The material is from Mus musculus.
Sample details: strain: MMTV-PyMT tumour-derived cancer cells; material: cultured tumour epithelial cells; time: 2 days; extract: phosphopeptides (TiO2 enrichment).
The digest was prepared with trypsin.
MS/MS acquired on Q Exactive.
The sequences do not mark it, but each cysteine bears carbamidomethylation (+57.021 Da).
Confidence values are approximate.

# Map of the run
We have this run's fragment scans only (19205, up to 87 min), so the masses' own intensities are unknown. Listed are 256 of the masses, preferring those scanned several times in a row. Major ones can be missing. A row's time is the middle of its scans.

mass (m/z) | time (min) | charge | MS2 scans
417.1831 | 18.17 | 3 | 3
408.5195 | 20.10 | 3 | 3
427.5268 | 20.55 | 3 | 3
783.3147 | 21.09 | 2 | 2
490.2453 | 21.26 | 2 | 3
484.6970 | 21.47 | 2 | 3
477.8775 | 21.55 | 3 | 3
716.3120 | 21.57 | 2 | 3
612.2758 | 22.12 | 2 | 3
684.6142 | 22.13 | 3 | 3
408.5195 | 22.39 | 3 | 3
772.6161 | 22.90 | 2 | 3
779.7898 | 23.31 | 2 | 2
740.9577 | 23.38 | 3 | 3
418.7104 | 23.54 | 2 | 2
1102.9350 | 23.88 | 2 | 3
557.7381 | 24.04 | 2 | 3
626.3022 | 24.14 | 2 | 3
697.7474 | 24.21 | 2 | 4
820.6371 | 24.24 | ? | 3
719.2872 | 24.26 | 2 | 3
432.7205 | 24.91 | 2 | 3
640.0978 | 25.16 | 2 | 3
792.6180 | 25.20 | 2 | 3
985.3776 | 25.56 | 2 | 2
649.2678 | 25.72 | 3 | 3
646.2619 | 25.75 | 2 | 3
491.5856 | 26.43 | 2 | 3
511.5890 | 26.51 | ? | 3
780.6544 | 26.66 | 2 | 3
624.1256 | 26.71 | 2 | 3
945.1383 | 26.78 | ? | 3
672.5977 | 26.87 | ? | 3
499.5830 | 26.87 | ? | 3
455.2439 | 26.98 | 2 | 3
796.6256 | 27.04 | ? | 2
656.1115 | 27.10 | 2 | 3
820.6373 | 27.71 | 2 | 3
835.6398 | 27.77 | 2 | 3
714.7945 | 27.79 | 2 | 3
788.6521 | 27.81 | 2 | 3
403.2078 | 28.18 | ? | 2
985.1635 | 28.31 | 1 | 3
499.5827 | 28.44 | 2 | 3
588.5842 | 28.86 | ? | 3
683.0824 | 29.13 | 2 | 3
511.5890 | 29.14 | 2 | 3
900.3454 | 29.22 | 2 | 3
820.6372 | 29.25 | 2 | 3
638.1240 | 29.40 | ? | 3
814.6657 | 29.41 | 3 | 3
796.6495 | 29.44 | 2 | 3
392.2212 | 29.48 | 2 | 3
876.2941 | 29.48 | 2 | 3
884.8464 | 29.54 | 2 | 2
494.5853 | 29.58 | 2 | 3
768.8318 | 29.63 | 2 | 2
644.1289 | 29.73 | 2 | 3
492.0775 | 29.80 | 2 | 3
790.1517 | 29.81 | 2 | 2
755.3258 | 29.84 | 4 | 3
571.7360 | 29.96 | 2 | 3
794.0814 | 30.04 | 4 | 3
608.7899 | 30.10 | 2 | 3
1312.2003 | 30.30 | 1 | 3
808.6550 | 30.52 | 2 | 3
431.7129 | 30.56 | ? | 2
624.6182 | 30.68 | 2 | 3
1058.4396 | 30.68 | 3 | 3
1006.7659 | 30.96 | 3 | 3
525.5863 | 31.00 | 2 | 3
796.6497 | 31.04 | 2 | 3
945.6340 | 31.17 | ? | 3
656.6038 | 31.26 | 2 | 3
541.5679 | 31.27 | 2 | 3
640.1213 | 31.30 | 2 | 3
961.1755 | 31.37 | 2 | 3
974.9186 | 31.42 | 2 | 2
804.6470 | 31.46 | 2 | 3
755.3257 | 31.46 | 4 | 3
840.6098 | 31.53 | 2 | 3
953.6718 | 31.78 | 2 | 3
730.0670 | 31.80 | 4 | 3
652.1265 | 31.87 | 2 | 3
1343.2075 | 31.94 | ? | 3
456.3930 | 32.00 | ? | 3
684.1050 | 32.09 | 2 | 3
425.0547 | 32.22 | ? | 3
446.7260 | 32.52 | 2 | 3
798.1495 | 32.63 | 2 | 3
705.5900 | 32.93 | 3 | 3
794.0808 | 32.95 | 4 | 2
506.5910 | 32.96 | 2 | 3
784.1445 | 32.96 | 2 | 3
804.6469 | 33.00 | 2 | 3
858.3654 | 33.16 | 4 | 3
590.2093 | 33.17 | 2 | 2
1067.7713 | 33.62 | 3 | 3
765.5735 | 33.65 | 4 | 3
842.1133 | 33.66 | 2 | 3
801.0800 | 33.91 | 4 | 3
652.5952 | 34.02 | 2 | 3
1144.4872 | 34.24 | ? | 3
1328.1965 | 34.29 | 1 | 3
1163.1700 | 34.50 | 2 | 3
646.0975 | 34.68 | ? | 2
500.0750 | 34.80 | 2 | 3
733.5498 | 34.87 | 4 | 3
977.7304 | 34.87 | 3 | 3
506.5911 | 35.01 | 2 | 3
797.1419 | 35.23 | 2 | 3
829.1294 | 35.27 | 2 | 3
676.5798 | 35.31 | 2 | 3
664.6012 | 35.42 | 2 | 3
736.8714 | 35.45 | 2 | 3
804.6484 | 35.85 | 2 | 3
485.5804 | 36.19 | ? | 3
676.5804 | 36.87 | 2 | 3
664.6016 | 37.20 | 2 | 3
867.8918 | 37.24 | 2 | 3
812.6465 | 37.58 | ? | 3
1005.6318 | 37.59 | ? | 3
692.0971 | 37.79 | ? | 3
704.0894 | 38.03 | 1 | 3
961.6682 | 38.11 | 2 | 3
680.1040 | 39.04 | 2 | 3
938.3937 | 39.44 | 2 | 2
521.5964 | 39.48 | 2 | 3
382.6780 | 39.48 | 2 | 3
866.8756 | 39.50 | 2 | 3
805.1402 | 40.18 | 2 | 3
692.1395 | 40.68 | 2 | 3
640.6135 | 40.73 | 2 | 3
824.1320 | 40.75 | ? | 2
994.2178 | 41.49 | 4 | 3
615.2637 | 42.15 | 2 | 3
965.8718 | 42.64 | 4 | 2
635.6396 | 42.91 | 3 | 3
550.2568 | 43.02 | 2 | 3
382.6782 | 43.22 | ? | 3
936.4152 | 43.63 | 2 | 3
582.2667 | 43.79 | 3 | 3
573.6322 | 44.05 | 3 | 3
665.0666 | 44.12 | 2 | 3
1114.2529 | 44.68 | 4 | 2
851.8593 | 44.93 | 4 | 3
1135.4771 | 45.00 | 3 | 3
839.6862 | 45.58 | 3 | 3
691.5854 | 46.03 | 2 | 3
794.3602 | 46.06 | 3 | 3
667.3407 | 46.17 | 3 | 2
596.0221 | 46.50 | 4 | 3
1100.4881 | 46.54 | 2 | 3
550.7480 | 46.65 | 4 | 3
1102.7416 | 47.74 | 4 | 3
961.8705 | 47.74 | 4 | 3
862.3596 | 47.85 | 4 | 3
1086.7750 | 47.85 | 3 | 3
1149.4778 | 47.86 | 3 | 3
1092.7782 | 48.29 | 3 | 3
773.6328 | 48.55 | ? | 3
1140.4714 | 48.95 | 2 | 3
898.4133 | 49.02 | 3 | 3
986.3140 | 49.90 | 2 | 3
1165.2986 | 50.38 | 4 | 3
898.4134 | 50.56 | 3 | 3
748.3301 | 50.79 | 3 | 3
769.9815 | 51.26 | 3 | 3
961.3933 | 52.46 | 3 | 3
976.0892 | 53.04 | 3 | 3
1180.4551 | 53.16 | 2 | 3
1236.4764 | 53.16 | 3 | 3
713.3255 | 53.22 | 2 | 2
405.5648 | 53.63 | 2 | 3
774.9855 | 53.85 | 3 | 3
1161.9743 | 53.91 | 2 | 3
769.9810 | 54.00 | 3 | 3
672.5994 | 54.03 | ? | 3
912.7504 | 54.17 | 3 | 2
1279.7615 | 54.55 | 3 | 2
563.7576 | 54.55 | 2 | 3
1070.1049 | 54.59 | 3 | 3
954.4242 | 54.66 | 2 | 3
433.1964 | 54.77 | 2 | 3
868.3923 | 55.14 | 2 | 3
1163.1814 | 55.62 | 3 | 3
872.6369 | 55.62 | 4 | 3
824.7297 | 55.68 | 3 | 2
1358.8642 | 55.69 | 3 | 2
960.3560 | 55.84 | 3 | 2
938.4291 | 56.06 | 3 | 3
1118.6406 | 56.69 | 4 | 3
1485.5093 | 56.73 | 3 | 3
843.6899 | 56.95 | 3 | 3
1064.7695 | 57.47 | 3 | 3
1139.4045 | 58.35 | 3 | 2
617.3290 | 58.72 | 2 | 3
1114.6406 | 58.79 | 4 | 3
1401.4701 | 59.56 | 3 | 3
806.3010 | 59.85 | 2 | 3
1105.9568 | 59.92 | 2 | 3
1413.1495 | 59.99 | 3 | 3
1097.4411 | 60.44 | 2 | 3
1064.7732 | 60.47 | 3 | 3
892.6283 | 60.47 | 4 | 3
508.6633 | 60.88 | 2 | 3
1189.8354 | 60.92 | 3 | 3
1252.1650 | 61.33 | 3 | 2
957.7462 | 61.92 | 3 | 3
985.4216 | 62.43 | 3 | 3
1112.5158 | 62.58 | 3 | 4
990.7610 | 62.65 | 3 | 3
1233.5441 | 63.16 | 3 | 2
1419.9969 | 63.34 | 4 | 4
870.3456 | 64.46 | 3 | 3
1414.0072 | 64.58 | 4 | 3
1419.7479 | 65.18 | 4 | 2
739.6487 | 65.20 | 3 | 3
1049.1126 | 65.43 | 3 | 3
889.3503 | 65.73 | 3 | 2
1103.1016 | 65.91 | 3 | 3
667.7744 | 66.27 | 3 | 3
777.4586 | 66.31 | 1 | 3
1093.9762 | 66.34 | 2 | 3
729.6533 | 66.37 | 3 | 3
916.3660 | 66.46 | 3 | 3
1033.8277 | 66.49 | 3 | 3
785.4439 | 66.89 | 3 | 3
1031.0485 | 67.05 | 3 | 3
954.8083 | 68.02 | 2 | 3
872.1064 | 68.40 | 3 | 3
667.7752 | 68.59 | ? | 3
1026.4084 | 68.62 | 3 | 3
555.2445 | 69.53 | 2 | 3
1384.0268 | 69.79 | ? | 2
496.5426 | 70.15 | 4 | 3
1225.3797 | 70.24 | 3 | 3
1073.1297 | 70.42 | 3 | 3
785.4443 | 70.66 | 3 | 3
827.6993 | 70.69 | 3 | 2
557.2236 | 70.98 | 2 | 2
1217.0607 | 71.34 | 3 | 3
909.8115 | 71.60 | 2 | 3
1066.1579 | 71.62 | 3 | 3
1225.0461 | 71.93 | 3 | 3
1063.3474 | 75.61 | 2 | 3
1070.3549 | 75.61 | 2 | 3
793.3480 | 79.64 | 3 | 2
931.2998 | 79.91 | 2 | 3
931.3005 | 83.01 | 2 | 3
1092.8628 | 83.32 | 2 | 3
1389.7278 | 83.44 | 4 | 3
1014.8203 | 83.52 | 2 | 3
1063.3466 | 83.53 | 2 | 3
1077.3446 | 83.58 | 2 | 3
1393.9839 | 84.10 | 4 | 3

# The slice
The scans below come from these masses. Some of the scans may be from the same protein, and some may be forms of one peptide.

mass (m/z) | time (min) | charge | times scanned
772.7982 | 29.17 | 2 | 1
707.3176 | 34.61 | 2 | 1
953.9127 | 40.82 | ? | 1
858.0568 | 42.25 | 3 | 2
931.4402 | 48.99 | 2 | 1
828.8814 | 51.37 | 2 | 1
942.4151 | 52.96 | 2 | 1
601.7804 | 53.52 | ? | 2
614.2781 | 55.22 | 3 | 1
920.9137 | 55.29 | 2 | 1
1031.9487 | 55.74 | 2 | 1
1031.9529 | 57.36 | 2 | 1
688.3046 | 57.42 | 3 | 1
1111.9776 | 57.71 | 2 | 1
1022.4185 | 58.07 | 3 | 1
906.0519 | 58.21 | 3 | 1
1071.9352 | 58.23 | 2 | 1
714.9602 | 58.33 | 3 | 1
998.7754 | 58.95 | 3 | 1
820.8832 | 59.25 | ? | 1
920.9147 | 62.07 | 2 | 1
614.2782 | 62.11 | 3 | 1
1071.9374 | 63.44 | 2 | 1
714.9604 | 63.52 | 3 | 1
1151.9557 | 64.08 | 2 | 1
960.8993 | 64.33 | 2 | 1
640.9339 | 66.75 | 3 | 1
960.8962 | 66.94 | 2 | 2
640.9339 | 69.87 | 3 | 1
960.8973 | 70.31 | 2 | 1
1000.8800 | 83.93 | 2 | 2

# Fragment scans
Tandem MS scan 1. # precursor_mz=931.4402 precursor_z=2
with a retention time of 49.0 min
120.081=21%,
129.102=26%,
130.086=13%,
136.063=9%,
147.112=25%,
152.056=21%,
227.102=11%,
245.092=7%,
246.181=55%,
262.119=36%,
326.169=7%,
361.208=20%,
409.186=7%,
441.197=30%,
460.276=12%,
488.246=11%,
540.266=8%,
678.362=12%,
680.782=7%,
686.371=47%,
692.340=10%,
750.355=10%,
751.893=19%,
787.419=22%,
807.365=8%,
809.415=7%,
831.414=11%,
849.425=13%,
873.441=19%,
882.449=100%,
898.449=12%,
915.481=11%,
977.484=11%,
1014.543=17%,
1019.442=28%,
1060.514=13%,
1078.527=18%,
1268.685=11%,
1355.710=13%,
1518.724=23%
Assignments:
ion	m/z
immonium F	120.081
y1-H2O	129.102
y1-NH3	130.086
y1	147.112
int(PE)	227.102
b2-NH3	245.092
y2	246.181
b2	262.119
int(PEV)	326.169
y3	361.208
b3	409.186
int(PEVD)	441.197
y4	460.276
int(PEVDV)	540.266
y13-H3PO4(2+)	678.362
y6	686.371
b7-H3PO4	750.355
y14-H3PO4(2+)	751.893
y7	787.419
b8-H3PO4	849.425
prec-H3PO4(2+)	882.449
y8-NH3	898.449
y8	915.481
b9-H3PO4	977.484
y9	1014.543
b10-H3PO4	1078.527
y12-H3PO4	1268.685
y13-H3PO4	1355.710
b14-H3PO4	1518.724
Proposed peptide: FNFSGS(+79.97)KVQTPEVDVK - 0.70; alternatively FNFS(+79.97)GSKVQTPEVDVK - 0.25
Source protein: AHNAK nucleoprotein (Ahnak, E9Q616)

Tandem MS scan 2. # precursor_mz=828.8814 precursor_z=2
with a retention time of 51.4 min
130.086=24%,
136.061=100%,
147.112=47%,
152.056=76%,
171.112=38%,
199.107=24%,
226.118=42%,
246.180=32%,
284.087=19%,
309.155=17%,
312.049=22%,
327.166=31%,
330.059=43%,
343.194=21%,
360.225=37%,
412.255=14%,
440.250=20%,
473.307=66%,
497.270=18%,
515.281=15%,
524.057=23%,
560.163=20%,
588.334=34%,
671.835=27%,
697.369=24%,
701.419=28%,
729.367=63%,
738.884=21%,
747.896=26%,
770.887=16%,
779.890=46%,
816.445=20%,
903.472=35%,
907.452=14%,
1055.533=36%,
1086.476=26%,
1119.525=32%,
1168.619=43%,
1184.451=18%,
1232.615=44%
Assignments:
ion	m/z
y1-NH3	130.086
y1	147.112
a2	171.112
b2	199.107
int(PQ)	226.118
y2	246.180
b3-H2O	309.155
b3	327.166
y3-NH3	343.194
y3	360.225
a4	412.255
b4	440.250
y4	473.307
y5	588.334
y6	701.419
y13-H3PO4(2+)	729.367
prec-H3PO4(2+)	779.890
y7	816.445
y8	903.472
b10-H3PO4	1086.476
y10-H3PO4	1119.525
b10	1184.451
y11-H3PO4	1232.615
Proposed peptide: TPQIS(+79.97)M(+15.99)SDIDLNVK - 0.99
Source protein: AHNAK nucleoprotein (Ahnak, E9Q616)

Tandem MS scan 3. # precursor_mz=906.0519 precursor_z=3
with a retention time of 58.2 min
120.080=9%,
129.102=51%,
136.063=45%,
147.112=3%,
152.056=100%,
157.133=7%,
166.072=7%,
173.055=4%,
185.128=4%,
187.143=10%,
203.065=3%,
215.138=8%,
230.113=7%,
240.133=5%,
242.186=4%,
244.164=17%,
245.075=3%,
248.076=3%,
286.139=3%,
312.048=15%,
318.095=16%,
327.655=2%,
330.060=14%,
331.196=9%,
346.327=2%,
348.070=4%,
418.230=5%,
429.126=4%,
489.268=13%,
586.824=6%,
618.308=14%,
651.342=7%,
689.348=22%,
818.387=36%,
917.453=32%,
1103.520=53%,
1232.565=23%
Assignments:
ion	m/z
y1-H2O	129.102
y1	147.112
b2	173.055
int(LK)	242.186
y2	244.164
b3	286.139
y3	331.196
y4	418.230
y5	489.268
y6	618.308
y7	689.348
y8	818.387
y9	917.453
y11	1103.520
y12	1232.565
Proposed peptide: GDLKS(+79.97)S(+79.97)KAS(+79.97)LGSLEGEVEAEASSPK - 0.25; alternatively GDLKS(+79.97)SKAS(+79.97)LGS(+79.97)LEGEVEAEASSPK - 0.25; alternatively GDLKS(+79.97)S(+79.97)KASLGS(+79.97)LEGEVEAEASSPK - 0.20; alternatively GDLKSS(+79.97)KAS(+79.97)LGS(+79.97)LEGEVEAEASSPK - 0.15
Source protein: AHNAK nucleoprotein (Ahnak, E9Q616)

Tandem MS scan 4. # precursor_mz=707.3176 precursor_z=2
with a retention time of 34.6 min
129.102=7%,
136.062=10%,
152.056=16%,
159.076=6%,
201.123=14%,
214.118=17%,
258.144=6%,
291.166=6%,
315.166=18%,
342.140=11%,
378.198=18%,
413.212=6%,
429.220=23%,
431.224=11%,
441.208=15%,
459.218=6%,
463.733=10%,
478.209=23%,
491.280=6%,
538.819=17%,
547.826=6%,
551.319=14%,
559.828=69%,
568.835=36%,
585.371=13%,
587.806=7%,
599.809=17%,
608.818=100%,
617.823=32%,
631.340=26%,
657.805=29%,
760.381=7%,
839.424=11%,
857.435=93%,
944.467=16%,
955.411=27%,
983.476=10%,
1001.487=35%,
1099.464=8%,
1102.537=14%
Assignments:
ion	m/z
y1-H2O	129.102
int(TG)	159.076
int(VT)	201.123
b3	214.118
int(GVT)	258.144
y3	291.166
b4	315.166
y4	378.198
y9-H3PO4(2+)	429.220
a6	431.224
b6-H2O	441.208
b6	459.218
y9(2+)	478.209
y5	491.280
y7-H3PO4	631.340
y8-H3PO4	760.381
y9-H3PO4	857.435
y10-H3PO4	944.467
y9	955.411
y11-H3PO4	1001.487
y11	1099.464
y12-H3PO4	1102.537
Proposed peptide: GGVTGSPEAS(+79.97)ISGSK - 0.99
Source protein: AHNAK nucleoprotein (Ahnak, E9Q616)

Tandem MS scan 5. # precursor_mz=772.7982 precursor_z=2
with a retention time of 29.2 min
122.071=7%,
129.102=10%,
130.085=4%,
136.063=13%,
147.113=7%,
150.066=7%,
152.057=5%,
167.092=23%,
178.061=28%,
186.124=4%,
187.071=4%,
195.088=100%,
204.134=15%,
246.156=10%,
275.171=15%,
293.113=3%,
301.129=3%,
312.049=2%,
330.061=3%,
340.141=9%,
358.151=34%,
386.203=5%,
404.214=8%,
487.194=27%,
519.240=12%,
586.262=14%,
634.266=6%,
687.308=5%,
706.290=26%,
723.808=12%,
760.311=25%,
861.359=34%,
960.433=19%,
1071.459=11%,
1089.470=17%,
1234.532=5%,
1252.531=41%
Assignments:
ion	m/z
y1-H2O	129.102
y1-NH3	130.085
y1	147.113
a2	167.092
y2-H2O	186.124
b2	195.088
y2	204.134
y3	275.171
int(YE)	293.113
int(HY)	301.129
b3-H2O	340.141
b3	358.151
y4-H2O	386.203
y4	404.214
b4	487.194
y5	519.240
b5	586.262
y6	634.266
b6	687.308
prec-H3PO4(2+)	723.808
y8-H3PO4	760.311
y9-H3PO4	861.359
y10-H3PO4	960.433
y11-H3PO4	1089.470
y12-H3PO4	1252.531
Proposed peptide: GHYEVTGS(+79.97)DDEAGK - 0.99
Source protein: AHNAK nucleoprotein (Ahnak, E9Q616)

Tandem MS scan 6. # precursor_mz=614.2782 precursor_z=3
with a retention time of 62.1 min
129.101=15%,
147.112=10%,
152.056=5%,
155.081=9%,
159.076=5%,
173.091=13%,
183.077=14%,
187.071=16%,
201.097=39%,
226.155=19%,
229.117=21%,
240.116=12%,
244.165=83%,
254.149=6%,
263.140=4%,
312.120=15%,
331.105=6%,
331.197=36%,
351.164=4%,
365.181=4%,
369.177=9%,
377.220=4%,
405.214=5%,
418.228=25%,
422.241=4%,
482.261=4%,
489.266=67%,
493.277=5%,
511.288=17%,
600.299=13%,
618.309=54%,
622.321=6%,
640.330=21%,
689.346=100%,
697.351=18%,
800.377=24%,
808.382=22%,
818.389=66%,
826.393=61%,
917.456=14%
Assignments:
ion	m/z
y1-H2O	129.101
y1	147.112
b2	159.076
int(EG)	187.071
y2-H2O	226.155
int(EV)	229.117
y2	244.165
b3-H2O	254.149
y3	331.197
y4	418.228
y5	489.266
b6-H3PO4	511.288
y6-H2O	600.299
y6	618.309
b7-H3PO4	640.330
y7	689.346
b8-H3PO4	697.351
y8-H2O	800.377
y8	818.389
b9-H3PO4	826.393
y9	917.456
Proposed peptide: ASLGS(+79.97)LEGEVEAEASSPK - 0.95; alternatively AS(+79.97)LGSLEGEVEAEASSPK - 0.05
Source protein: AHNAK nucleoprotein (Ahnak, E9Q616)

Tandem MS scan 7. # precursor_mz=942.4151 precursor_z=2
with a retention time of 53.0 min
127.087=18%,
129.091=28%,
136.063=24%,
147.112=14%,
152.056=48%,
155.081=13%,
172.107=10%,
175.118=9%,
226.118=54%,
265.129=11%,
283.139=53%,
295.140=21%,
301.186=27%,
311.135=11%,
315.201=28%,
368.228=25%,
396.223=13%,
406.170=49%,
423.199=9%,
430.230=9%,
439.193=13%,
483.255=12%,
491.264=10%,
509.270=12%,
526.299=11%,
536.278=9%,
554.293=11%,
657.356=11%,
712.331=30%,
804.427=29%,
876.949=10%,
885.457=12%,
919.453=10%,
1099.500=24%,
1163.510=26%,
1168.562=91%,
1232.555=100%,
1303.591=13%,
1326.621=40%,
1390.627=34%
Assignments:
ion	m/z
a2	127.087
y1	147.112
b2	155.081
b3-H2O	265.129
b3	283.139
y3	301.186
a4	368.228
b4	396.223
y4	430.230
b5	483.255
a6	526.299
b6-H2O	536.278
b6	554.293
y6	657.356
y7	804.427
y8	919.453
y11-H3PO4	1232.555
y12-H3PO4	1303.591
y13-H3PO4	1390.627
Proposed peptide: GPQISAPS(+79.97)M(+15.99)DFNLEGPK - 0.99
Source protein: AHNAK nucleoprotein (Ahnak, E9Q616)

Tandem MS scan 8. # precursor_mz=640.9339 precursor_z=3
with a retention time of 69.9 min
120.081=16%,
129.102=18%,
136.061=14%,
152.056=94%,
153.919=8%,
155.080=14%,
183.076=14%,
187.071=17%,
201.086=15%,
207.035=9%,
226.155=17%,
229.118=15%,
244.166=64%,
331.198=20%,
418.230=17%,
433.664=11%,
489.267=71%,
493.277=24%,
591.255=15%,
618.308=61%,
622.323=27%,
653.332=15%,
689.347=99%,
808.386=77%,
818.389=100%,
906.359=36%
Against scan 6, this peptide measures about 79.97 Da heavier. Recurring here: scan 6's y2, y3, y4, y5, y6, y7 and y8.
Assignments:
ion	m/z
y1-H2O	129.102
int(EA-H2O)	183.076
int(EG)	187.071
int(EA)	201.086
y2-H2O	226.155
int(EV)	229.118
y2	244.166
y3	331.198
y4	418.230
y5	489.267
b6-H3PO4	591.255
y6	618.308
y7	689.347
y8	818.389
b9-H3PO4	906.359
Proposed peptide: AS(+79.97)LGS(+79.97)LEGEVEAEASSPK - 0.99
Source protein: AHNAK nucleoprotein (Ahnak, E9Q616)

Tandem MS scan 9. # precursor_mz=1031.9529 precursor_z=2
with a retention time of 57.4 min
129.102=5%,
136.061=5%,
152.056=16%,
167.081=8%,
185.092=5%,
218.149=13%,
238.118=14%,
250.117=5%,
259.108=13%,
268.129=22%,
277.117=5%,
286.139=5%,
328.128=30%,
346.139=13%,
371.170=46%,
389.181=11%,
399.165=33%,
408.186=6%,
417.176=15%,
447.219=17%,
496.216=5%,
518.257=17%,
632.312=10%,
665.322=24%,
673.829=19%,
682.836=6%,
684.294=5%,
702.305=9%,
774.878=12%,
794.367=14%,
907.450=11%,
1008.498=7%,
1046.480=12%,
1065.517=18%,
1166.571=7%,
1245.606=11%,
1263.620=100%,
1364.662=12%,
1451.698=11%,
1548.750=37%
Assignments:
ion	m/z
y1-H2O	129.102
int(PS-H2O)	167.081
int(PS)	185.092
y2	218.149
b2-H2O	259.108
int(PST-H2O)	268.129
b2	277.117
int(PST)	286.139
b3-H3PO4	346.139
b4-H3PO4	417.176
y5	447.219
y6	518.257
y13(2+)	632.312
y7	665.322
y14-H2O(2+)	673.829
y14(2+)	682.836
b7-H3PO4	702.305
y16(2+)	774.878
y8	794.367
y9	907.450
y10	1008.498
y11	1065.517
y12	1166.571
y13-H2O	1245.606
y13	1263.620
y14	1364.662
y15	1451.698
y16	1548.750
Proposed peptide: EFS(+79.97)APSTPTGTLEFAGGDAK - 0.99
Source protein: AHNAK nucleoprotein (Ahnak, E9Q616)

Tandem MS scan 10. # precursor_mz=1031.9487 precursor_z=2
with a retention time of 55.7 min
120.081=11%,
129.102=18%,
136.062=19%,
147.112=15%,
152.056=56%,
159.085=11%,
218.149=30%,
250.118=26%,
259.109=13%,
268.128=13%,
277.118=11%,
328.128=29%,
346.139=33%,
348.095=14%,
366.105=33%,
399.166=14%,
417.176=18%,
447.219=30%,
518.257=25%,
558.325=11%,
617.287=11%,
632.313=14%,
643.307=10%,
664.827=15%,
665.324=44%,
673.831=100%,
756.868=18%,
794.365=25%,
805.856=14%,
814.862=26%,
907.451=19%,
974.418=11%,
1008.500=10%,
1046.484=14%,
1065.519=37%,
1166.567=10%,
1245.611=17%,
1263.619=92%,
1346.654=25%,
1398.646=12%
The same precursor as scan 9, but 2 min earlier. A modification may sit on another residue here, which would move the fragments between the two sites. The peaks in common include that scan's y7, y8, y9, y10, y11, y12, y13 and y13(2+).
Assignments:
ion	m/z
immonium F	120.081
y1-H2O	129.102
y1	147.112
y2	218.149
b2-H2O	259.109
b2	277.118
b3-H2O	346.139
int(PST(+79.97)-H2O)	348.095
int(PST(+79.97))	366.105
b4-H2O	417.176
y5	447.219
y6	518.257
y13(2+)	632.313
y7	665.324
y14-H3PO4(2+)	673.831
y8	794.365
y16-H2O(2+)	805.856
y16(2+)	814.862
y9	907.451
y10	1008.500
y11	1065.519
y12	1166.567
y13-H2O	1245.611
y13	1263.619
y14-H3PO4	1346.654
Proposed peptide: EFSAPST(+79.97)PTGTLEFAGGDAK - 0.95; alternatively EFSAPS(+79.97)TPTGTLEFAGGDAK - 0.05
Source protein: AHNAK nucleoprotein (Ahnak, E9Q616)

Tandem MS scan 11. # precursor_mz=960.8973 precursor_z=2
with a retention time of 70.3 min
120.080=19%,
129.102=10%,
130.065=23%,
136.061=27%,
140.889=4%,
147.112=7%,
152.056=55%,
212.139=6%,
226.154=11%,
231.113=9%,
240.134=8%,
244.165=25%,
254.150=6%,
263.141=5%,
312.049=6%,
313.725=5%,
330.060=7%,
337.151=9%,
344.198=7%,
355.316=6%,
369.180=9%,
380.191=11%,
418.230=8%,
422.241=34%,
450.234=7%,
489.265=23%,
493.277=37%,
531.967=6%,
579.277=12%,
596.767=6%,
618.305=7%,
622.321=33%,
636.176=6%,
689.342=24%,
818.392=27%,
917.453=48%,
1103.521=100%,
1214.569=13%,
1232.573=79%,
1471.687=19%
The same neutral mass as scan 8, in a different charge state and at about the same time. Shared peaks include scan 8's y2, y4, y5, y6, y7 and y8.
Assignments:
ion	m/z
y1-H2O	129.102
y1	147.112
y2-H2O	226.154
y2	244.165
b3-H3PO4	254.150
y4	418.230
y9-H2O(2+)	450.234
y5	489.265
y6	618.305
y7	689.342
y8	818.392
y9	917.453
y11	1103.521
y12-H2O	1214.569
y12	1232.573
y15-H3PO4	1471.687
Proposed peptide: AS(+79.97)LGS(+79.97)LEGEVEAEASSPK - 0.99
Source protein: AHNAK nucleoprotein (Ahnak, E9Q616)

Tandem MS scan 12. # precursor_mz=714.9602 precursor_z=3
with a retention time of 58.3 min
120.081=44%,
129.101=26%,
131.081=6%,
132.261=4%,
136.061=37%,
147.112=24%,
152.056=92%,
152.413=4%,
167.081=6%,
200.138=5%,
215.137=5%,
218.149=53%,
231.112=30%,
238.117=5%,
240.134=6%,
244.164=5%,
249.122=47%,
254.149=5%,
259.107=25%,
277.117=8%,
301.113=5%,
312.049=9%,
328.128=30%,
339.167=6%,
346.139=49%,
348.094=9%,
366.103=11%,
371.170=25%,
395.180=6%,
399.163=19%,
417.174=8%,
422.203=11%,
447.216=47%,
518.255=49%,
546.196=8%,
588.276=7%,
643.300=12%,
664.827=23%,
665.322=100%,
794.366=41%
Assignments:
ion	m/z
immonium F	120.081
y1-H2O	129.101
y1	147.112
y2-H2O	200.138
int(TL)	215.137
y2	218.149
a2	249.122
b2-H2O	259.107
b2	277.117
int(AGGD)	301.113
b3-H2O	346.139
b4-H2O	417.174
y5	447.216
y6	518.255
y7	665.322
y8	794.366
Proposed peptide: EFSAPS(+79.97)T(+79.97)PTGTLEFAGGDAK - 0.20; alternatively EFSAPST(+79.97)PTGT(+79.97)LEFAGGDAK - 0.10; alternatively EFS(+79.97)APST(+79.97)PTGTLEFAGGDAK - 0.10; alternatively EFSAPST(+79.97)PT(+79.97)GTLEFAGGDAK - 0.10
Source protein: AHNAK nucleoprotein (Ahnak, E9Q616), if the peptide is right

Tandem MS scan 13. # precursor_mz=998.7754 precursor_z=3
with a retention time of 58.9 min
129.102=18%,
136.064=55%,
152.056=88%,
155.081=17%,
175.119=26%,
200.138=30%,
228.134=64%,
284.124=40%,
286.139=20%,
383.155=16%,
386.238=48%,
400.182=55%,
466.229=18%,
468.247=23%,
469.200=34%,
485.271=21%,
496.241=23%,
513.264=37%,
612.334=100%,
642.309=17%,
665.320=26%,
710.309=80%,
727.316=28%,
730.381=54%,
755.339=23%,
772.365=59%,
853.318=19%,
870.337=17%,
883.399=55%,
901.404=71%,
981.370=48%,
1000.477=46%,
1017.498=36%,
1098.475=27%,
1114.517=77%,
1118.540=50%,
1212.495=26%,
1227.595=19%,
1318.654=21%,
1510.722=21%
Assignments:
ion	m/z
y1-H2O	129.102
int(GP)	155.081
int(IN-CO)	200.138
int(IN)	228.134
int(EGP)	284.124
b3	286.139
b4-NH3	383.155
y4-H3PO4	386.238
b4	400.182
a5	485.271
b5-NH3	496.241
b5	513.264
y6-H3PO4	612.334
b6	642.309
y6	710.309
y7-H3PO4	772.365
y7-NH3	853.318
y7	870.337
y8-H3PO4	901.404
y8-H2O	981.370
y9-H3PO4	1000.477
y10-H3PO4	1114.517
y10	1212.495
y11-H3PO4	1227.595
y14-H3PO4	1510.722
Proposed peptide: GDINIEGPSM(+15.99)NIEGPELNVECPEGS(+79.97)LK - 0.99
Source protein: AHNAK nucleoprotein (Ahnak, E9Q616)

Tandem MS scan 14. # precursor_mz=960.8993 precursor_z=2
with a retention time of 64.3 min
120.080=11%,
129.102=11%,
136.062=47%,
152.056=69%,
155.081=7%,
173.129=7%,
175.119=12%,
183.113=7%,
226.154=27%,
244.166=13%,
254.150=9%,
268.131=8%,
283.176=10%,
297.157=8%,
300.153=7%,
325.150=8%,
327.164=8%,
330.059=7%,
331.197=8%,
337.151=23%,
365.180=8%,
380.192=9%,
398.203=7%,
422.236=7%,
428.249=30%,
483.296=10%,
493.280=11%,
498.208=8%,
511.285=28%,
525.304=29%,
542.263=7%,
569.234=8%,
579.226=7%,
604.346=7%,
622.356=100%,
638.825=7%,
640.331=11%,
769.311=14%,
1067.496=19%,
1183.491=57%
Assignments:
ion	m/z
y1-H2O	129.102
y2-H2O	226.154
y2	244.166
b3-H2O	254.150
int(LEG)	300.153
y3	331.197
b5-H3PO4	398.203
b6-H3PO4	511.285
y5	569.234
b7-H3PO4	640.331
y7	769.311
y11	1183.491
Proposed peptide: ASLGS(+79.97)LEGEVEAEAS(+79.97)SPK - 0.45; alternatively ASLGS(+79.97)LEGEVEAEASS(+79.97)PK - 0.20; alternatively AS(+79.97)LGSLEGEVEAEAS(+79.97)SPK - 0.15; alternatively AS(+79.97)LGSLEGEVEAEASS(+79.97)PK - 0.05
Source protein: AHNAK nucleoprotein (Ahnak, E9Q616)

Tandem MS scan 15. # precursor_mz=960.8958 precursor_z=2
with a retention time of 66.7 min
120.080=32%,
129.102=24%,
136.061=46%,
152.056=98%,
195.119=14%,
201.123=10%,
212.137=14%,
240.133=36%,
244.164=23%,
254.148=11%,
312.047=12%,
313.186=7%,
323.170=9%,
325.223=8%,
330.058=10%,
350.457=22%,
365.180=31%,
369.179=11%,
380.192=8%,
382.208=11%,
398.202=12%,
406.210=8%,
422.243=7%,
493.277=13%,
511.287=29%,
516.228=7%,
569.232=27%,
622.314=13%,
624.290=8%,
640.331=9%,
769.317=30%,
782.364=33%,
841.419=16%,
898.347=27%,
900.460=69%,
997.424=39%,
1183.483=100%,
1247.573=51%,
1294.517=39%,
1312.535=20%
Compared with scan 6, this peptide measures about 79.96 Da heavier. Shared peaks include that scan's y2. Moved by the same mass: scan 6's y5 to 569.232, y7 to 769.317, y8 to 898.347, y9 to 997.424.
Assignments:
ion	m/z
y1-H2O	129.102
y2	244.164
b3-H2O	254.148
y3-H3PO4	313.186
b5-H3PO4	398.202
b6-H3PO4	511.287
y5	569.232
b7-H3PO4	640.331
y7	769.317
y8	898.347
y9	997.424
y11	1183.483
y12-H2O	1294.517
y12	1312.535
Proposed peptide: ASLGS(+79.97)LEGEVEAEASS(+79.97)PK - 0.70; alternatively AS(+79.97)LGSLEGEVEAEASS(+79.97)PK - 0.20; alternatively ASLGS(+79.97)LEGEVEAEAS(+79.97)SPK - 0.05
Source protein: AHNAK nucleoprotein (Ahnak, E9Q616)

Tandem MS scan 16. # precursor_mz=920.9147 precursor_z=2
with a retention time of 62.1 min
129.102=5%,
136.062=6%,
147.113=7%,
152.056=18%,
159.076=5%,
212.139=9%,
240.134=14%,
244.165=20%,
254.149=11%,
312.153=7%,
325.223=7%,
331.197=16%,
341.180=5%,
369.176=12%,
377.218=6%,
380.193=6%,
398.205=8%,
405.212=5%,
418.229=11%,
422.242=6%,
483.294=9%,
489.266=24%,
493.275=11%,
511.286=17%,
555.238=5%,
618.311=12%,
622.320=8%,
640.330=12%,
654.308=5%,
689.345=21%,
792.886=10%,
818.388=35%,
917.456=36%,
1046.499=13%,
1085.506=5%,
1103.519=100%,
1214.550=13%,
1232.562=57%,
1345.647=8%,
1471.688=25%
Same neutral mass as scan 6, at another charge and at about the same time. The peaks in common include that scan's y2, y3, y4, y5, y6, y7, y8 and y9.
Assignments:
ion	m/z
y1-H2O	129.102
y1	147.113
b2	159.076
y2	244.165
b3-H2O	254.149
y3	331.197
b5-H3PO4	398.205
y4	418.229
y5	489.266
b6-H3PO4	511.286
y6	618.311
b7-H3PO4	640.330
y7	689.345
y16-H3PO4(2+)	792.886
y8	818.388
y9	917.456
y10	1046.499
y11-H2O	1085.506
y11	1103.519
y12-H2O	1214.550
y12	1232.562
y13	1345.647
y15-H3PO4	1471.688
Proposed peptide: ASLGS(+79.97)LEGEVEAEASSPK - 0.98
Source protein: AHNAK nucleoprotein (Ahnak, E9Q616)

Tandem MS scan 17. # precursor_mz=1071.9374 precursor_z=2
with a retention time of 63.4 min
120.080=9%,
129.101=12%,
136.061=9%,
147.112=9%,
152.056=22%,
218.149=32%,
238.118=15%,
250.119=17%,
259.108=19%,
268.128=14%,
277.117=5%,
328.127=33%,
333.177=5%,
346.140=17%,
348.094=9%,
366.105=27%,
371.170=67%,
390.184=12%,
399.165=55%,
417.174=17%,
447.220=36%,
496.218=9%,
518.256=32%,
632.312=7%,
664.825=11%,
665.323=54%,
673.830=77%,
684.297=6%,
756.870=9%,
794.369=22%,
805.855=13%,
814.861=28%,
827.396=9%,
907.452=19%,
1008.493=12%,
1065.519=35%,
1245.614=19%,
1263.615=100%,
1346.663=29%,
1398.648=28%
Relative to scan 9, the neutral mass is about 79.97 Da heavier. Shared peaks include scan 9's y6, y7, y8, y9, y10, y11, y13 and y13(2+). Shifted by that mass, divided by the ion's charge: that scan's y16(2+) to 814.861.
Assignments:
ion	m/z
immonium F	120.080
y1-H2O	129.101
y1	147.112
y2	218.149
b2-H2O	259.108
b2	277.117
y3	333.177
b3-H3PO4	346.140
int(PST(+79.97)-H2O)	348.094
int(PST(+79.97))	366.105
b4-H3PO4	417.174
y5	447.220
y6	518.256
y13(2+)	632.312
y7	665.323
y14-H3PO4(2+)	673.830
y8	794.369
y16-H2O(2+)	805.855
y16(2+)	814.861
y9	907.452
y10	1008.493
y11	1065.519
y13-H2O	1245.614
y13	1263.615
y14-H3PO4	1346.663
Proposed peptide: EFS(+79.97)APST(+79.97)PTGTLEFAGGDAK - 0.90
Source protein: AHNAK nucleoprotein (Ahnak, E9Q616)

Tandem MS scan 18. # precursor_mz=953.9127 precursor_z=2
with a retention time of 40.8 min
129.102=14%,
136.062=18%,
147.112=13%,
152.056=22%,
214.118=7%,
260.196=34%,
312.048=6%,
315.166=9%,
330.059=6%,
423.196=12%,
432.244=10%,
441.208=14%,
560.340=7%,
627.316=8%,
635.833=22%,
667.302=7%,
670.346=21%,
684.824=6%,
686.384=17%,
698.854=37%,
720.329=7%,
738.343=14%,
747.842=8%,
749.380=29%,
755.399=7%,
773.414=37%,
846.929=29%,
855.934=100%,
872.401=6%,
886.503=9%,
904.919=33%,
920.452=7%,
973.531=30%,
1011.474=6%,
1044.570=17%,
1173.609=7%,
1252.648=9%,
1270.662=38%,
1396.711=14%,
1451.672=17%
Assignments:
ion	m/z
y1-H2O	129.102
y1	147.112
b3	214.118
y2	260.196
b4	315.166
y4	432.244
b6-H3PO4	441.208
y5	560.340
y13-H3PO4(2+)	635.833
b8-H3PO4	667.302
y13(2+)	684.824
y7-H3PO4	686.384
b9-H3PO4	738.343
y15-H3PO4(2+)	747.842
y8-H3PO4	773.414
y9-H3PO4	886.503
prec-H3PO4(2+)	904.919
y10-H3PO4	973.531
y11-H3PO4	1044.570
y12-H3PO4	1173.609
y13-H3PO4	1270.662
Proposed peptide: GGVTGS(+79.97)PEASISGS(+79.97)KGDLK - 0.90; alternatively GGVTGS(+79.97)PEASIS(+79.97)GSKGDLK - 0.10
Source protein: AHNAK nucleoprotein (Ahnak, E9Q616)

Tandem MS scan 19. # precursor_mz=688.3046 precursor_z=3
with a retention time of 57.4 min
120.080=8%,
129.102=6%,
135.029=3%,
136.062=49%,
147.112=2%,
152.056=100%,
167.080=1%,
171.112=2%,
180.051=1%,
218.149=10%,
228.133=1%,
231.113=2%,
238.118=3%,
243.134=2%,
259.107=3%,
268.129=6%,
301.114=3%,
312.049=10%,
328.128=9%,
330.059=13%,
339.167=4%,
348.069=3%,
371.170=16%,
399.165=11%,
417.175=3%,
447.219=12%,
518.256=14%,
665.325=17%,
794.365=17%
Assignments:
ion	m/z
immonium F	120.080
y1-H2O	129.102
y1	147.112
y2	218.149
b2-H2O	259.107
int(AGGD)	301.114
b4-H2O	417.175
y5	447.219
y6	518.256
y7	665.325
y8	794.365
Proposed peptide: EFSAPST(+79.97)PTGTLEFAGGDAK - 0.35; alternatively EFSAPS(+79.97)TPTGTLEFAGGDAK - 0.20; alternatively EFS(+79.97)APSTPTGTLEFAGGDAK - 0.20; alternatively EFSAPSTPTGT(+79.97)LEFAGGDAK - 0.05
Source protein: AHNAK nucleoprotein (Ahnak, E9Q616)

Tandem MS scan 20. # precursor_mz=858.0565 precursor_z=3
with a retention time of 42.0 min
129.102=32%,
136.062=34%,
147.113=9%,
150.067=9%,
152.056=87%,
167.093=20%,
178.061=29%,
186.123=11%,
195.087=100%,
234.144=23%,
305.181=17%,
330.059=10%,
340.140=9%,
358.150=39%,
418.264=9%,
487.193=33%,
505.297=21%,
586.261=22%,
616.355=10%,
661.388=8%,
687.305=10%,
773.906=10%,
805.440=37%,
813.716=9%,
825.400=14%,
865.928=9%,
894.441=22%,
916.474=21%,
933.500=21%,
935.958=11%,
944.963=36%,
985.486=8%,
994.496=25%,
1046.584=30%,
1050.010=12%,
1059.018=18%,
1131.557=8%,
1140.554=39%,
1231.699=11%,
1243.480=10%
Relative to scan 5, this peptide measures about 1027.57 Da heavier. Recurring here: scan 5's b2, b3, b4, b5, b6 and y1. Moved by the same mass: scan 5's y2 to 1231.699 (y13 here).
Assignments:
ion	m/z
y1-H2O	129.102
y1	147.113
a2	167.093
int(GK)	186.123
b2	195.087
y2	234.144
y3	305.181
b3-H2O	340.140
b3	358.150
y4	418.264
b4	487.193
y5	505.297
b5	586.261
y13(2+)	616.355
y7	661.388
b6	687.305
y16(2+)	773.906
y9	805.440
prec-H3PO4(3+)	825.400
y18-H3PO4(2+)	865.928
y19-H3PO4(2+)	894.441
y10-NH3	916.474
y10	933.500
y20-H3PO4(2+)	944.963
y21-H3PO4(2+)	994.496
y11	1046.584
y22-H3PO4(2+)	1059.018
y23-H3PO4(2+)	1140.554
y13	1231.699
b12-H3PO4	1243.480
Proposed peptide: GHYEVTGS(+79.97)DDEAGKLQGSGVSLASK - 0.99
Source protein: AHNAK nucleoprotein (Ahnak, E9Q616)

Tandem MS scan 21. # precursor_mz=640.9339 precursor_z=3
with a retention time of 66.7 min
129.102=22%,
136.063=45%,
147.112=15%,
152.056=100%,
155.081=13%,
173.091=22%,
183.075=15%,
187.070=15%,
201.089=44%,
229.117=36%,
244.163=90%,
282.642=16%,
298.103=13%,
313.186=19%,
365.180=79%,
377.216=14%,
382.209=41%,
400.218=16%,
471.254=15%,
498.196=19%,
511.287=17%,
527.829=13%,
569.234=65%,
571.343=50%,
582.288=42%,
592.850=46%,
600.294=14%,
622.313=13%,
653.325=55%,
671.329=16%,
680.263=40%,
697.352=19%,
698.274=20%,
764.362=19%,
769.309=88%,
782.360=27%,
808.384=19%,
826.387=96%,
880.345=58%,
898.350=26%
Relative to scan 16, the neutral mass is about 79.97 Da heavier. The peaks in common include that scan's y1 and y2. Moved by the same mass: scan 16's y4 to 498.196, y5 to 569.234, y6 to 698.274, y7 to 769.309, y8 to 898.350.
Assignments:
ion	m/z
y1-H2O	129.102
y1	147.112
int(EG)	187.070
int(EV)	229.117
y2	244.163
y3-H3PO4	313.186
y4-H3PO4	400.218
y5-H3PO4	471.254
y4	498.196
b6-H3PO4	511.287
y5	569.234
y6-H3PO4	600.294
y7-H3PO4	671.329
y6-H2O	680.263
b8-H3PO4	697.352
y6	698.274
y7	769.309
b9-H3PO4	826.387
y8-H2O	880.345
y8	898.350
Proposed peptide: ASLGS(+79.97)LEGEVEAEASS(+79.97)PK - 0.65; alternatively AS(+79.97)LGSLEGEVEAEASS(+79.97)PK - 0.30
Source protein: AHNAK nucleoprotein (Ahnak, E9Q616)

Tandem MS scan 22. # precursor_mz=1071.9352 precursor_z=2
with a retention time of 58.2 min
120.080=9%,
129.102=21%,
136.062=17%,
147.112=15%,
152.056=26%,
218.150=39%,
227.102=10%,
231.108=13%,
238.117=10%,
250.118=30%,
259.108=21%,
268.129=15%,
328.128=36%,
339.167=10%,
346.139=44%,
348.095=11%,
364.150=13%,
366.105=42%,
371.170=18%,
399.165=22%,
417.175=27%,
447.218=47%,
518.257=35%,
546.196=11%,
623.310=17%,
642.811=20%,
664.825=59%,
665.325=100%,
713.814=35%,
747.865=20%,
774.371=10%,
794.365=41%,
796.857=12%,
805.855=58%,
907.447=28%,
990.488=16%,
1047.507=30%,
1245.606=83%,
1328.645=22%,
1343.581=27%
Same precursor as scan 17, but 5 min earlier. A modification may sit on another residue here, which would move the fragments between the two sites. Recurring here: scan 17's y1, y2, y5, y6, y7, y8 and y9.
Assignments:
ion	m/z
immonium F	120.080
y1-H2O	129.102
y1	147.112
y2	218.150
b2-H2O	259.108
b3-H2O	346.139
int(PST(+79.97)-H2O)	348.095
b3	364.150
int(PST(+79.97))	366.105
b4-H2O	417.175
y5	447.218
y6	518.257
y13-H3PO4(2+)	623.310
y7	665.325
y14-H3PO4(2+)	713.814
y8	794.365
y16-H3PO4(2+)	805.855
y9	907.447
y10-H3PO4	990.488
y11-H3PO4	1047.507
y13-H3PO4	1245.606
y13	1343.581
Proposed peptide: EFSAPST(+79.97)PTGT(+79.97)LEFAGGDAK - 0.80; alternatively EFSAPS(+79.97)TPTGT(+79.97)LEFAGGDAK - 0.10; alternatively EFSAPST(+79.97)PT(+79.97)GTLEFAGGDAK - 0.05
Source protein: AHNAK nucleoprotein (Ahnak, E9Q616)

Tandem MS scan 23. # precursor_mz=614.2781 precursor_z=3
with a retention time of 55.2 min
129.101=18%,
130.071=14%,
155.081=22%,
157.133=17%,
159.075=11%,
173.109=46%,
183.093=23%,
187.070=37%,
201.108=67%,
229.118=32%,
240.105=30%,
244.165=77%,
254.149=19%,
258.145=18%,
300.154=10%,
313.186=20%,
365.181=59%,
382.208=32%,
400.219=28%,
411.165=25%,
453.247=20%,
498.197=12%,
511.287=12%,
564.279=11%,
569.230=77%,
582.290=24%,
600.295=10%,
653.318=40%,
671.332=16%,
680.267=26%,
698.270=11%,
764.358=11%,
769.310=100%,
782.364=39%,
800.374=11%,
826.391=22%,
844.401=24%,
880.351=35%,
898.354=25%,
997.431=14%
Assignments:
ion	m/z
y1-H2O	129.101
b2	159.075
int(EG)	187.070
int(EV)	229.118
y2	244.165
b3-H2O	254.149
int(SLG)	258.145
int(LEG)	300.154
y3-H3PO4	313.186
y4-H3PO4	400.219
y3	411.165
y4	498.197
b6-H2O	511.287
y5	569.230
y6-H3PO4	600.295
y7-H3PO4	671.332
y6-H2O	680.267
y6	698.270
y7	769.310
y8-H3PO4	800.374
b9-H2O	826.391
b9	844.401
y8-H2O	880.351
y8	898.354
y9	997.431
Proposed peptide: ASLGSLEGEVEAEASS(+79.97)PK - 0.98
Source protein: AHNAK nucleoprotein (Ahnak, E9Q616)

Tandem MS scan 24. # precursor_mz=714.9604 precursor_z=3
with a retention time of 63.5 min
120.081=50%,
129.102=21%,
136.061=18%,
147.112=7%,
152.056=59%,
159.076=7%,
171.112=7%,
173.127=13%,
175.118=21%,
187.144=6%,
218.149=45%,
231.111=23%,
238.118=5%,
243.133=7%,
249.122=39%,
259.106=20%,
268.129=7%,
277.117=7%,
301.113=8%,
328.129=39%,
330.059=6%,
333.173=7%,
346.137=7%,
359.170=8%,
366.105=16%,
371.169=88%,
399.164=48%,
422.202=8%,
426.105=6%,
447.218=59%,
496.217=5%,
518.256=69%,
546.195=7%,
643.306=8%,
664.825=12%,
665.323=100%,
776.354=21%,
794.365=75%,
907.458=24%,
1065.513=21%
Assignments:
ion	m/z
immonium F	120.081
y1-H2O	129.102
y1	147.112
int(TG)	159.076
y2	218.149
int(LE)	243.133
a2	249.122
b2-H2O	259.106
b2	277.117
int(AGGD)	301.113
y3	333.173
b3-H3PO4	346.137
int(PST(+79.97))	366.105
b3-H2O	426.105
y5	447.218
y6	518.256
y7	665.323
y8-H2O	776.354
y8	794.365
y11	1065.513
Proposed peptide: EFS(+79.97)APST(+79.97)PTGTLEFAGGDAK - 0.30; alternatively EFSAPS(+79.97)T(+79.97)PTGTLEFAGGDAK - 0.30; alternatively EFS(+79.97)APS(+79.97)TPTGTLEFAGGDAK - 0.25
Source protein: AHNAK nucleoprotein (Ahnak, E9Q616)

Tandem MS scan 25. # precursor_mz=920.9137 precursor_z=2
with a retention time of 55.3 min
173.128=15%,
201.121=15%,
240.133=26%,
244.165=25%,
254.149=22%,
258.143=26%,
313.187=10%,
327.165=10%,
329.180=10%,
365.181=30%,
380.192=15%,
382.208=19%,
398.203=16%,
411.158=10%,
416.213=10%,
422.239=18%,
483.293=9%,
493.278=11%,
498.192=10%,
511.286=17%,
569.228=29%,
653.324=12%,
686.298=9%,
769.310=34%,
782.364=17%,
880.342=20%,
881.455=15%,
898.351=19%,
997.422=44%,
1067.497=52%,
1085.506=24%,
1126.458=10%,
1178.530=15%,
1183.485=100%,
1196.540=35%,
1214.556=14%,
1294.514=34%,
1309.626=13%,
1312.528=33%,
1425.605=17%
The same neutral mass as scan 23, at another charge and at about the same time. Recurring here: scan 23's y2, y3, y4, y5, y7, y8 and y9.
Assignments:
ion	m/z
int(SL-CO)	173.128
int(SL)	201.121
int(SLG-H2O)	240.133
y2	244.165
b3-H2O	254.149
int(SLG)	258.143
y3-H3PO4	313.187
b4	329.180
b5-H2O	398.203
y3	411.158
b5	416.213
y4	498.192
b6-H2O	511.286
y5	569.228
y7	769.310
y8-H2O	880.342
y8	898.351
y9	997.422
y11-H3PO4	1085.506
y10	1126.458
y11	1183.485
y12-H3PO4	1214.556
y12-H2O	1294.514
y12	1312.528
y13	1425.605
Proposed peptide: ASLGSLEGEVEAEASS(+79.97)PK - 0.98
Source protein: AHNAK nucleoprotein (Ahnak, E9Q616)

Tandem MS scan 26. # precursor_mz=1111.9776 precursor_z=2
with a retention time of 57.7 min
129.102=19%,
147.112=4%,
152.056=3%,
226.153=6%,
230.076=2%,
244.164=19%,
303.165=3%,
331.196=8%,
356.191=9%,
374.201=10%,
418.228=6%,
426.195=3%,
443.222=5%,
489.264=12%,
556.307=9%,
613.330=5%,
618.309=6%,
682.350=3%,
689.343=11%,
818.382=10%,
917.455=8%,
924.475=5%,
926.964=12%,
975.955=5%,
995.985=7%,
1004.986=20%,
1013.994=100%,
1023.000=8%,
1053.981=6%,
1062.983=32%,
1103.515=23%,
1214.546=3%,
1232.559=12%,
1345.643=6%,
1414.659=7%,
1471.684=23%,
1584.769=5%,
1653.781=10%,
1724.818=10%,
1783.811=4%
Compared with scan 11, the neutral mass is about 302.16 Da heavier. Shared peaks include scan 11's y4, y5, y6, y7, y8, y9, y11 and y12.
Assignments:
ion	m/z
y1-H2O	129.102
y1	147.112
y2-H2O	226.153
y2	244.164
b3	303.165
y3	331.196
b4-H2O	356.191
b4	374.201
y4	418.228
b5-H3PO4	443.222
y5	489.264
b6-H3PO4	556.307
b7-H3PO4	613.330
y6	618.309
y7	689.343
y8	818.382
y9	917.455
y19-H3PO4(2+)	975.955
prec-H3PO4(2+)	1062.983
y11	1103.515
y12-H2O	1214.546
y12	1232.559
y13	1345.643
y14-H3PO4	1414.659
y15-H3PO4	1471.684
y16-H3PO4	1584.769
Proposed peptide: SSKAS(+79.97)LGS(+79.97)LEGEVEAEASSPK - 0.99
Source protein: AHNAK nucleoprotein (Ahnak, E9Q616)

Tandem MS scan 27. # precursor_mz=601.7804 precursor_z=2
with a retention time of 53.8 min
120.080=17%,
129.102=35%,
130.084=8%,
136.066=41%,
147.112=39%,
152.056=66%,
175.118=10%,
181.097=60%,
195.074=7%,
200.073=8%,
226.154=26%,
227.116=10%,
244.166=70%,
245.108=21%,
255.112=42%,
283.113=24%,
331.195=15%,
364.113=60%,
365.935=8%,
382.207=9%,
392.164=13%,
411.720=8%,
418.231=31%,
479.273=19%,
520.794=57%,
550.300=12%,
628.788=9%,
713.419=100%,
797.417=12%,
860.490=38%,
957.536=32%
Assignments:
ion	m/z
immonium F	120.080
y1-H2O	129.102
y1-NH3	130.084
y1	147.112
b2-CH4SO	181.097
y2-H2O	226.154
y2	244.166
y3	331.195
b3	392.164
y4	418.231
y9-H3PO4(2+)	479.273
y7-H3PO4	713.419
y8-H3PO4	860.490
y9-H3PO4	957.536
Proposed peptide: M(+15.99)PFLS(+79.97)ISSPK - 0.98
Source protein: AHNAK nucleoprotein (Ahnak, E9Q616)

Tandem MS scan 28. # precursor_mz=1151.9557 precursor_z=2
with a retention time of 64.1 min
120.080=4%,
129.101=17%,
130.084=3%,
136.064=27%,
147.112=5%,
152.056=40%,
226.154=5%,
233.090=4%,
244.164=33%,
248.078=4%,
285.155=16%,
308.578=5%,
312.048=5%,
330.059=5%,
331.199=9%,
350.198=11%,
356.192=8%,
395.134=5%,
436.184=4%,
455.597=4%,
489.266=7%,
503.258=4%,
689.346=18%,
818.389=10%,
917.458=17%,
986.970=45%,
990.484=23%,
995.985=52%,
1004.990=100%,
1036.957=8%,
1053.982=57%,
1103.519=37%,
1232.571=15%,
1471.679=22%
Assignments:
ion	m/z
y1-H2O	129.101
y1-NH3	130.084
y1	147.112
y2-H2O	226.154
y2	244.164
b3-H3PO4	285.155
y3	331.199
b4-H3PO4	356.192
y5	489.266
y7	689.346
y8	818.389
y9	917.458
y11	1103.519
y12	1232.571
y15-H3PO4	1471.679
Proposed peptide: S(+79.97)SKAS(+79.97)LGS(+79.97)LEGEVEAEASSPK - 0.50; alternatively SS(+79.97)KAS(+79.97)LGS(+79.97)LEGEVEAEASSPK - 0.45
Source protein: AHNAK nucleoprotein (Ahnak, E9Q616)

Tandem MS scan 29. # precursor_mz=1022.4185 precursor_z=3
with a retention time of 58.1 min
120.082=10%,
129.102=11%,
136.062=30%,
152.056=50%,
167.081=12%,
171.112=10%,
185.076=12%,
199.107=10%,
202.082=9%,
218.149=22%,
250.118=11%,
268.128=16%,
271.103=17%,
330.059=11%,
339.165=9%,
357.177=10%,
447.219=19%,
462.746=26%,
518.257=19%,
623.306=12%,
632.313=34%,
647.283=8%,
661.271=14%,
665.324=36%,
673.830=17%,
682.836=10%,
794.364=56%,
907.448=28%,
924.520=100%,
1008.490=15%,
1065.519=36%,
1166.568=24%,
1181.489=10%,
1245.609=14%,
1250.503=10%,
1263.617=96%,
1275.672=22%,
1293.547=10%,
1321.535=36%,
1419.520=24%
Compared with scan 17, this peptide measures about 922.37 Da heavier. Recurring here: scan 17's y6, y7, y8, y9, y10, y11, y13 and y13(2+).
Assignments:
ion	m/z
immonium F	120.082
y1-H2O	129.102
int(TP-CO)	171.112
int(TP)	199.107
b2	202.082
y2	218.149
b3-H3PO4	271.103
int(APST)	357.177
y5	447.219
y6	518.257
y13-H2O(2+)	623.306
y13(2+)	632.313
y7	665.324
y14-H2O(2+)	673.830
y14(2+)	682.836
y8	794.364
y9	907.448
y10	1008.490
y11	1065.519
y12	1166.568
b10-H3PO4	1181.489
y13-H2O	1245.609
y13	1263.617
b12-H3PO4	1419.520
Proposed peptide: SNS(+79.97)FSDEREFS(+79.97)APSTPTGTLEFAGGDAK - 0.50; alternatively SNSFS(+79.97)DEREFS(+79.97)APSTPTGTLEFAGGDAK - 0.30; alternatively SNS(+79.97)FS(+79.97)DEREFSAPSTPTGTLEFAGGDAK - 0.05
Source protein: AHNAK nucleoprotein (Ahnak, E9Q616)

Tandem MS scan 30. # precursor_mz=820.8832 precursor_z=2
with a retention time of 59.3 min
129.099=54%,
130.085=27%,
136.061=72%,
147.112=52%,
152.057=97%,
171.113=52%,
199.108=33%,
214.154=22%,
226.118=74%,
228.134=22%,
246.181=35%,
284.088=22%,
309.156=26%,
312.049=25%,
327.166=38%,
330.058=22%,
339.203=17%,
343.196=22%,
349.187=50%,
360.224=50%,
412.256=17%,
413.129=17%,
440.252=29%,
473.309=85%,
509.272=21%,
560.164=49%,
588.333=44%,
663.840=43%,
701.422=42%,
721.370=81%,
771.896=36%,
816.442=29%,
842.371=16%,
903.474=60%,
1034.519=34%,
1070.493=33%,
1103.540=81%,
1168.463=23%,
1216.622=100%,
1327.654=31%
Against scan 2, this peptide measures about 16.00 Da lighter. Shared peaks include scan 2's y1, y2, y3, y4, y5, y6, y7 and y8. Shifted by that mass: scan 2's b10 to 1168.463.
Assignments:
ion	m/z
y1-NH3	130.085
y1	147.112
a2	171.113
b2	199.108
int(PQ)	226.118
int(LN)	228.134
y2	246.181
b3-H2O	309.156
b3	327.166
int(PQI)	339.203
y3-NH3	343.196
y3	360.224
a4	412.256
b4	440.252
y4	473.309
b5-H3PO4	509.272
y5	588.333
y6	701.422
y13-H3PO4(2+)	721.370
prec-H3PO4(2+)	771.896
y7	816.442
b8-H3PO4	842.371
y8	903.474
y9	1034.519
b10-H3PO4	1070.493
y10-H3PO4	1103.540
b10	1168.463
y11-H3PO4	1216.622
Proposed peptide: TPQIS(+79.97)MSDIDLNVK - 0.99
Source protein: AHNAK nucleoprotein (Ahnak, E9Q616)

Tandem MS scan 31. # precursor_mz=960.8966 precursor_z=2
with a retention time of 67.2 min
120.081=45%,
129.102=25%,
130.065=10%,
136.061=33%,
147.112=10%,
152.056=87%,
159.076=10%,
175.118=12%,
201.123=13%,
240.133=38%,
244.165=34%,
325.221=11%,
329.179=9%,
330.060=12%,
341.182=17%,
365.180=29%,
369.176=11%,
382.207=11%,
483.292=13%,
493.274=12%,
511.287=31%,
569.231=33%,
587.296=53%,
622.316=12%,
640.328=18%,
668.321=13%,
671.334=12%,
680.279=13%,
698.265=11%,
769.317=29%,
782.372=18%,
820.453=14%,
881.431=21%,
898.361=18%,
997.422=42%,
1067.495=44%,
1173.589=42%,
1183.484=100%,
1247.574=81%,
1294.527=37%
Relative to scan 16, this peptide measures about 79.96 Da heavier. Recurring here: scan 16's b2, y1 and y2. Shifted by that mass: scan 16's y5 to 569.231, y6 to 698.265, y7 to 769.317, y8 to 898.361, y9 to 997.422.
Assignments:
ion	m/z
y1-H2O	129.102
y1	147.112
b2	159.076
y2	244.165
b4	329.179
b6-H3PO4	511.287
y5	569.231
b7-H3PO4	640.328
y7-H3PO4	671.334
y6	698.265
y7	769.317
y8	898.361
y9	997.422
y11	1183.484
y12-H2O	1294.527
Proposed peptide: ASLGS(+79.97)LEGEVEAEASS(+79.97)PK - 0.80; alternatively ASLGS(+79.97)LEGEVEAEAS(+79.97)SPK - 0.20
Source protein: AHNAK nucleoprotein (Ahnak, E9Q616)

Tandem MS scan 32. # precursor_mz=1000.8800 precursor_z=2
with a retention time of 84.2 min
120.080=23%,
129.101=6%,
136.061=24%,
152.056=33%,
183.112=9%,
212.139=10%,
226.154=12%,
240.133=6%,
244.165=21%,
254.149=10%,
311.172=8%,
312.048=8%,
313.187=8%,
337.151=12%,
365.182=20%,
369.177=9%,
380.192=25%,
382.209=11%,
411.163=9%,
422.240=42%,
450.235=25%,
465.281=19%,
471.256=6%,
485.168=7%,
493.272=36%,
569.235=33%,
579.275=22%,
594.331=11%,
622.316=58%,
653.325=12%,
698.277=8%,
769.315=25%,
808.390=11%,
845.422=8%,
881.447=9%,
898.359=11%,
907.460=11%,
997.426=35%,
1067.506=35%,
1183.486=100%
Compared with scan 11, this peptide measures about 79.97 Da heavier. Shared peaks include scan 11's y2. Shifted by that mass: scan 11's y5 to 569.235, y6 to 698.277, y7 to 769.315, y8 to 898.359, y9 to 997.426.
Assignments:
ion	m/z
y1-H2O	129.101
y2-H2O	226.154
y2	244.165
b3-H3PO4	254.149
b4-H3PO4	311.172
y3-H3PO4	313.187
y3	411.163
y5-H3PO4	471.256
y5	569.235
y6	698.277
y7	769.315
y8	898.359
y9	997.426
y11	1183.486
Proposed peptide: AS(+79.97)LGS(+79.97)LEGEVEAEASS(+79.97)PK - 0.90
Source protein: AHNAK nucleoprotein (Ahnak, E9Q616)

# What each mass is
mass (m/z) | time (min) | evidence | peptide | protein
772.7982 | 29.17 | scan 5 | GHYEVTGS(+79.97)DDEAGK | Ahnak
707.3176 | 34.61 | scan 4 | GGVTGSPEAS(+79.97)ISGSK | Ahnak
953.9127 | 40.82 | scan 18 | GGVTGS(+79.97)PEASISGS(+79.97)KGDLK (site uncertain) | Ahnak
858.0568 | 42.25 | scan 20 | GHYEVTGS(+79.97)DDEAGKLQGSGVSLASK | Ahnak
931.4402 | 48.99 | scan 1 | FNFSGS(+79.97)KVQTPEVDVK (site uncertain) | Ahnak
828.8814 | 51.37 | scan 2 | TPQIS(+79.97)M(+15.99)SDIDLNVK | Ahnak
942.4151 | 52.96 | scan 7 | GPQISAPS(+79.97)M(+15.99)DFNLEGPK | Ahnak
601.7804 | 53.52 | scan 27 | M(+15.99)PFLS(+79.97)ISSPK | Ahnak
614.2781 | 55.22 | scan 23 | ASLGSLEGEVEAEASS(+79.97)PK | Ahnak
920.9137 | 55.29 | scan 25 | ASLGSLEGEVEAEASS(+79.97)PK | Ahnak
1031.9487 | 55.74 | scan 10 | EFSAPST(+79.97)PTGTLEFAGGDAK (site uncertain) | Ahnak
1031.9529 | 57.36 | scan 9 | EFS(+79.97)APSTPTGTLEFAGGDAK | Ahnak
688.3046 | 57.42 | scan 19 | EFSAPST(+79.97)PTGTLEFAGGDAK (site uncertain) | Ahnak
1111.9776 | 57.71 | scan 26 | SSKAS(+79.97)LGS(+79.97)LEGEVEAEASSPK | Ahnak
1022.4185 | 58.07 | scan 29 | SNS(+79.97)FSDEREFS(+79.97)APSTPTGTLEFAGGDAK (site uncertain) | Ahnak
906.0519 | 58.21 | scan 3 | GDLKS(+79.97)S(+79.97)KAS(+79.97)LGSLEGEVEAEASSPK (site uncertain) | Ahnak
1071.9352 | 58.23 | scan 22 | EFSAPST(+79.97)PTGT(+79.97)LEFAGGDAK (site uncertain) | Ahnak
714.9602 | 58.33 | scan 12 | EFSAPS(+79.97)T(+79.97)PTGTLEFAGGDAK (only a guess) | Ahnak, if the peptide is right
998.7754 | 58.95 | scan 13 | GDINIEGPSM(+15.99)NIEGPELNVECPEGS(+79.97)LK | Ahnak
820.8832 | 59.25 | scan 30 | TPQIS(+79.97)MSDIDLNVK | Ahnak
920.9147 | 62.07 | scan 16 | ASLGS(+79.97)LEGEVEAEASSPK | Ahnak
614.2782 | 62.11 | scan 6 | ASLGS(+79.97)LEGEVEAEASSPK (site uncertain) | Ahnak
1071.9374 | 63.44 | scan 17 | EFS(+79.97)APST(+79.97)PTGTLEFAGGDAK | Ahnak
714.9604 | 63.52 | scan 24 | EFS(+79.97)APST(+79.97)PTGTLEFAGGDAK (site uncertain) | Ahnak
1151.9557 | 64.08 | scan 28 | S(+79.97)SKAS(+79.97)LGS(+79.97)LEGEVEAEASSPK (site uncertain) | Ahnak
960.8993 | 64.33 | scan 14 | ASLGS(+79.97)LEGEVEAEAS(+79.97)SPK (site uncertain) | Ahnak
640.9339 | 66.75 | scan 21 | ASLGS(+79.97)LEGEVEAEASS(+79.97)PK (site uncertain) | Ahnak
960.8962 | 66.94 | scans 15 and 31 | ASLGS(+79.97)LEGEVEAEASS(+79.97)PK (site uncertain) | Ahnak
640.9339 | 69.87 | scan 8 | AS(+79.97)LGS(+79.97)LEGEVEAEASSPK | Ahnak
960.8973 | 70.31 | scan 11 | AS(+79.97)LGS(+79.97)LEGEVEAEASSPK | Ahnak
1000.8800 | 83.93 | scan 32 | AS(+79.97)LGS(+79.97)LEGEVEAEASS(+79.97)PK | Ahnak

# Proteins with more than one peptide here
- Scans 1, 2, 3, 4, 5, 6, 7, 8, 9, 10, 11, 13, 14, 15, 16, 17, 18, 19, 20, 21, 22, 23, 24, 25, 26, 27, 28, 29, 30, 31 and 32: 14 peptides of AHNAK nucleoprotein (Ahnak, E9Q616). These scans cover residues 3085-3100, 3133-3142, 3229-3255, 4294-4307, 5224-5240, 5499-5538, 5553-5580 and 5600-5624 of its 5656 residues. Scan 12 may belong here too.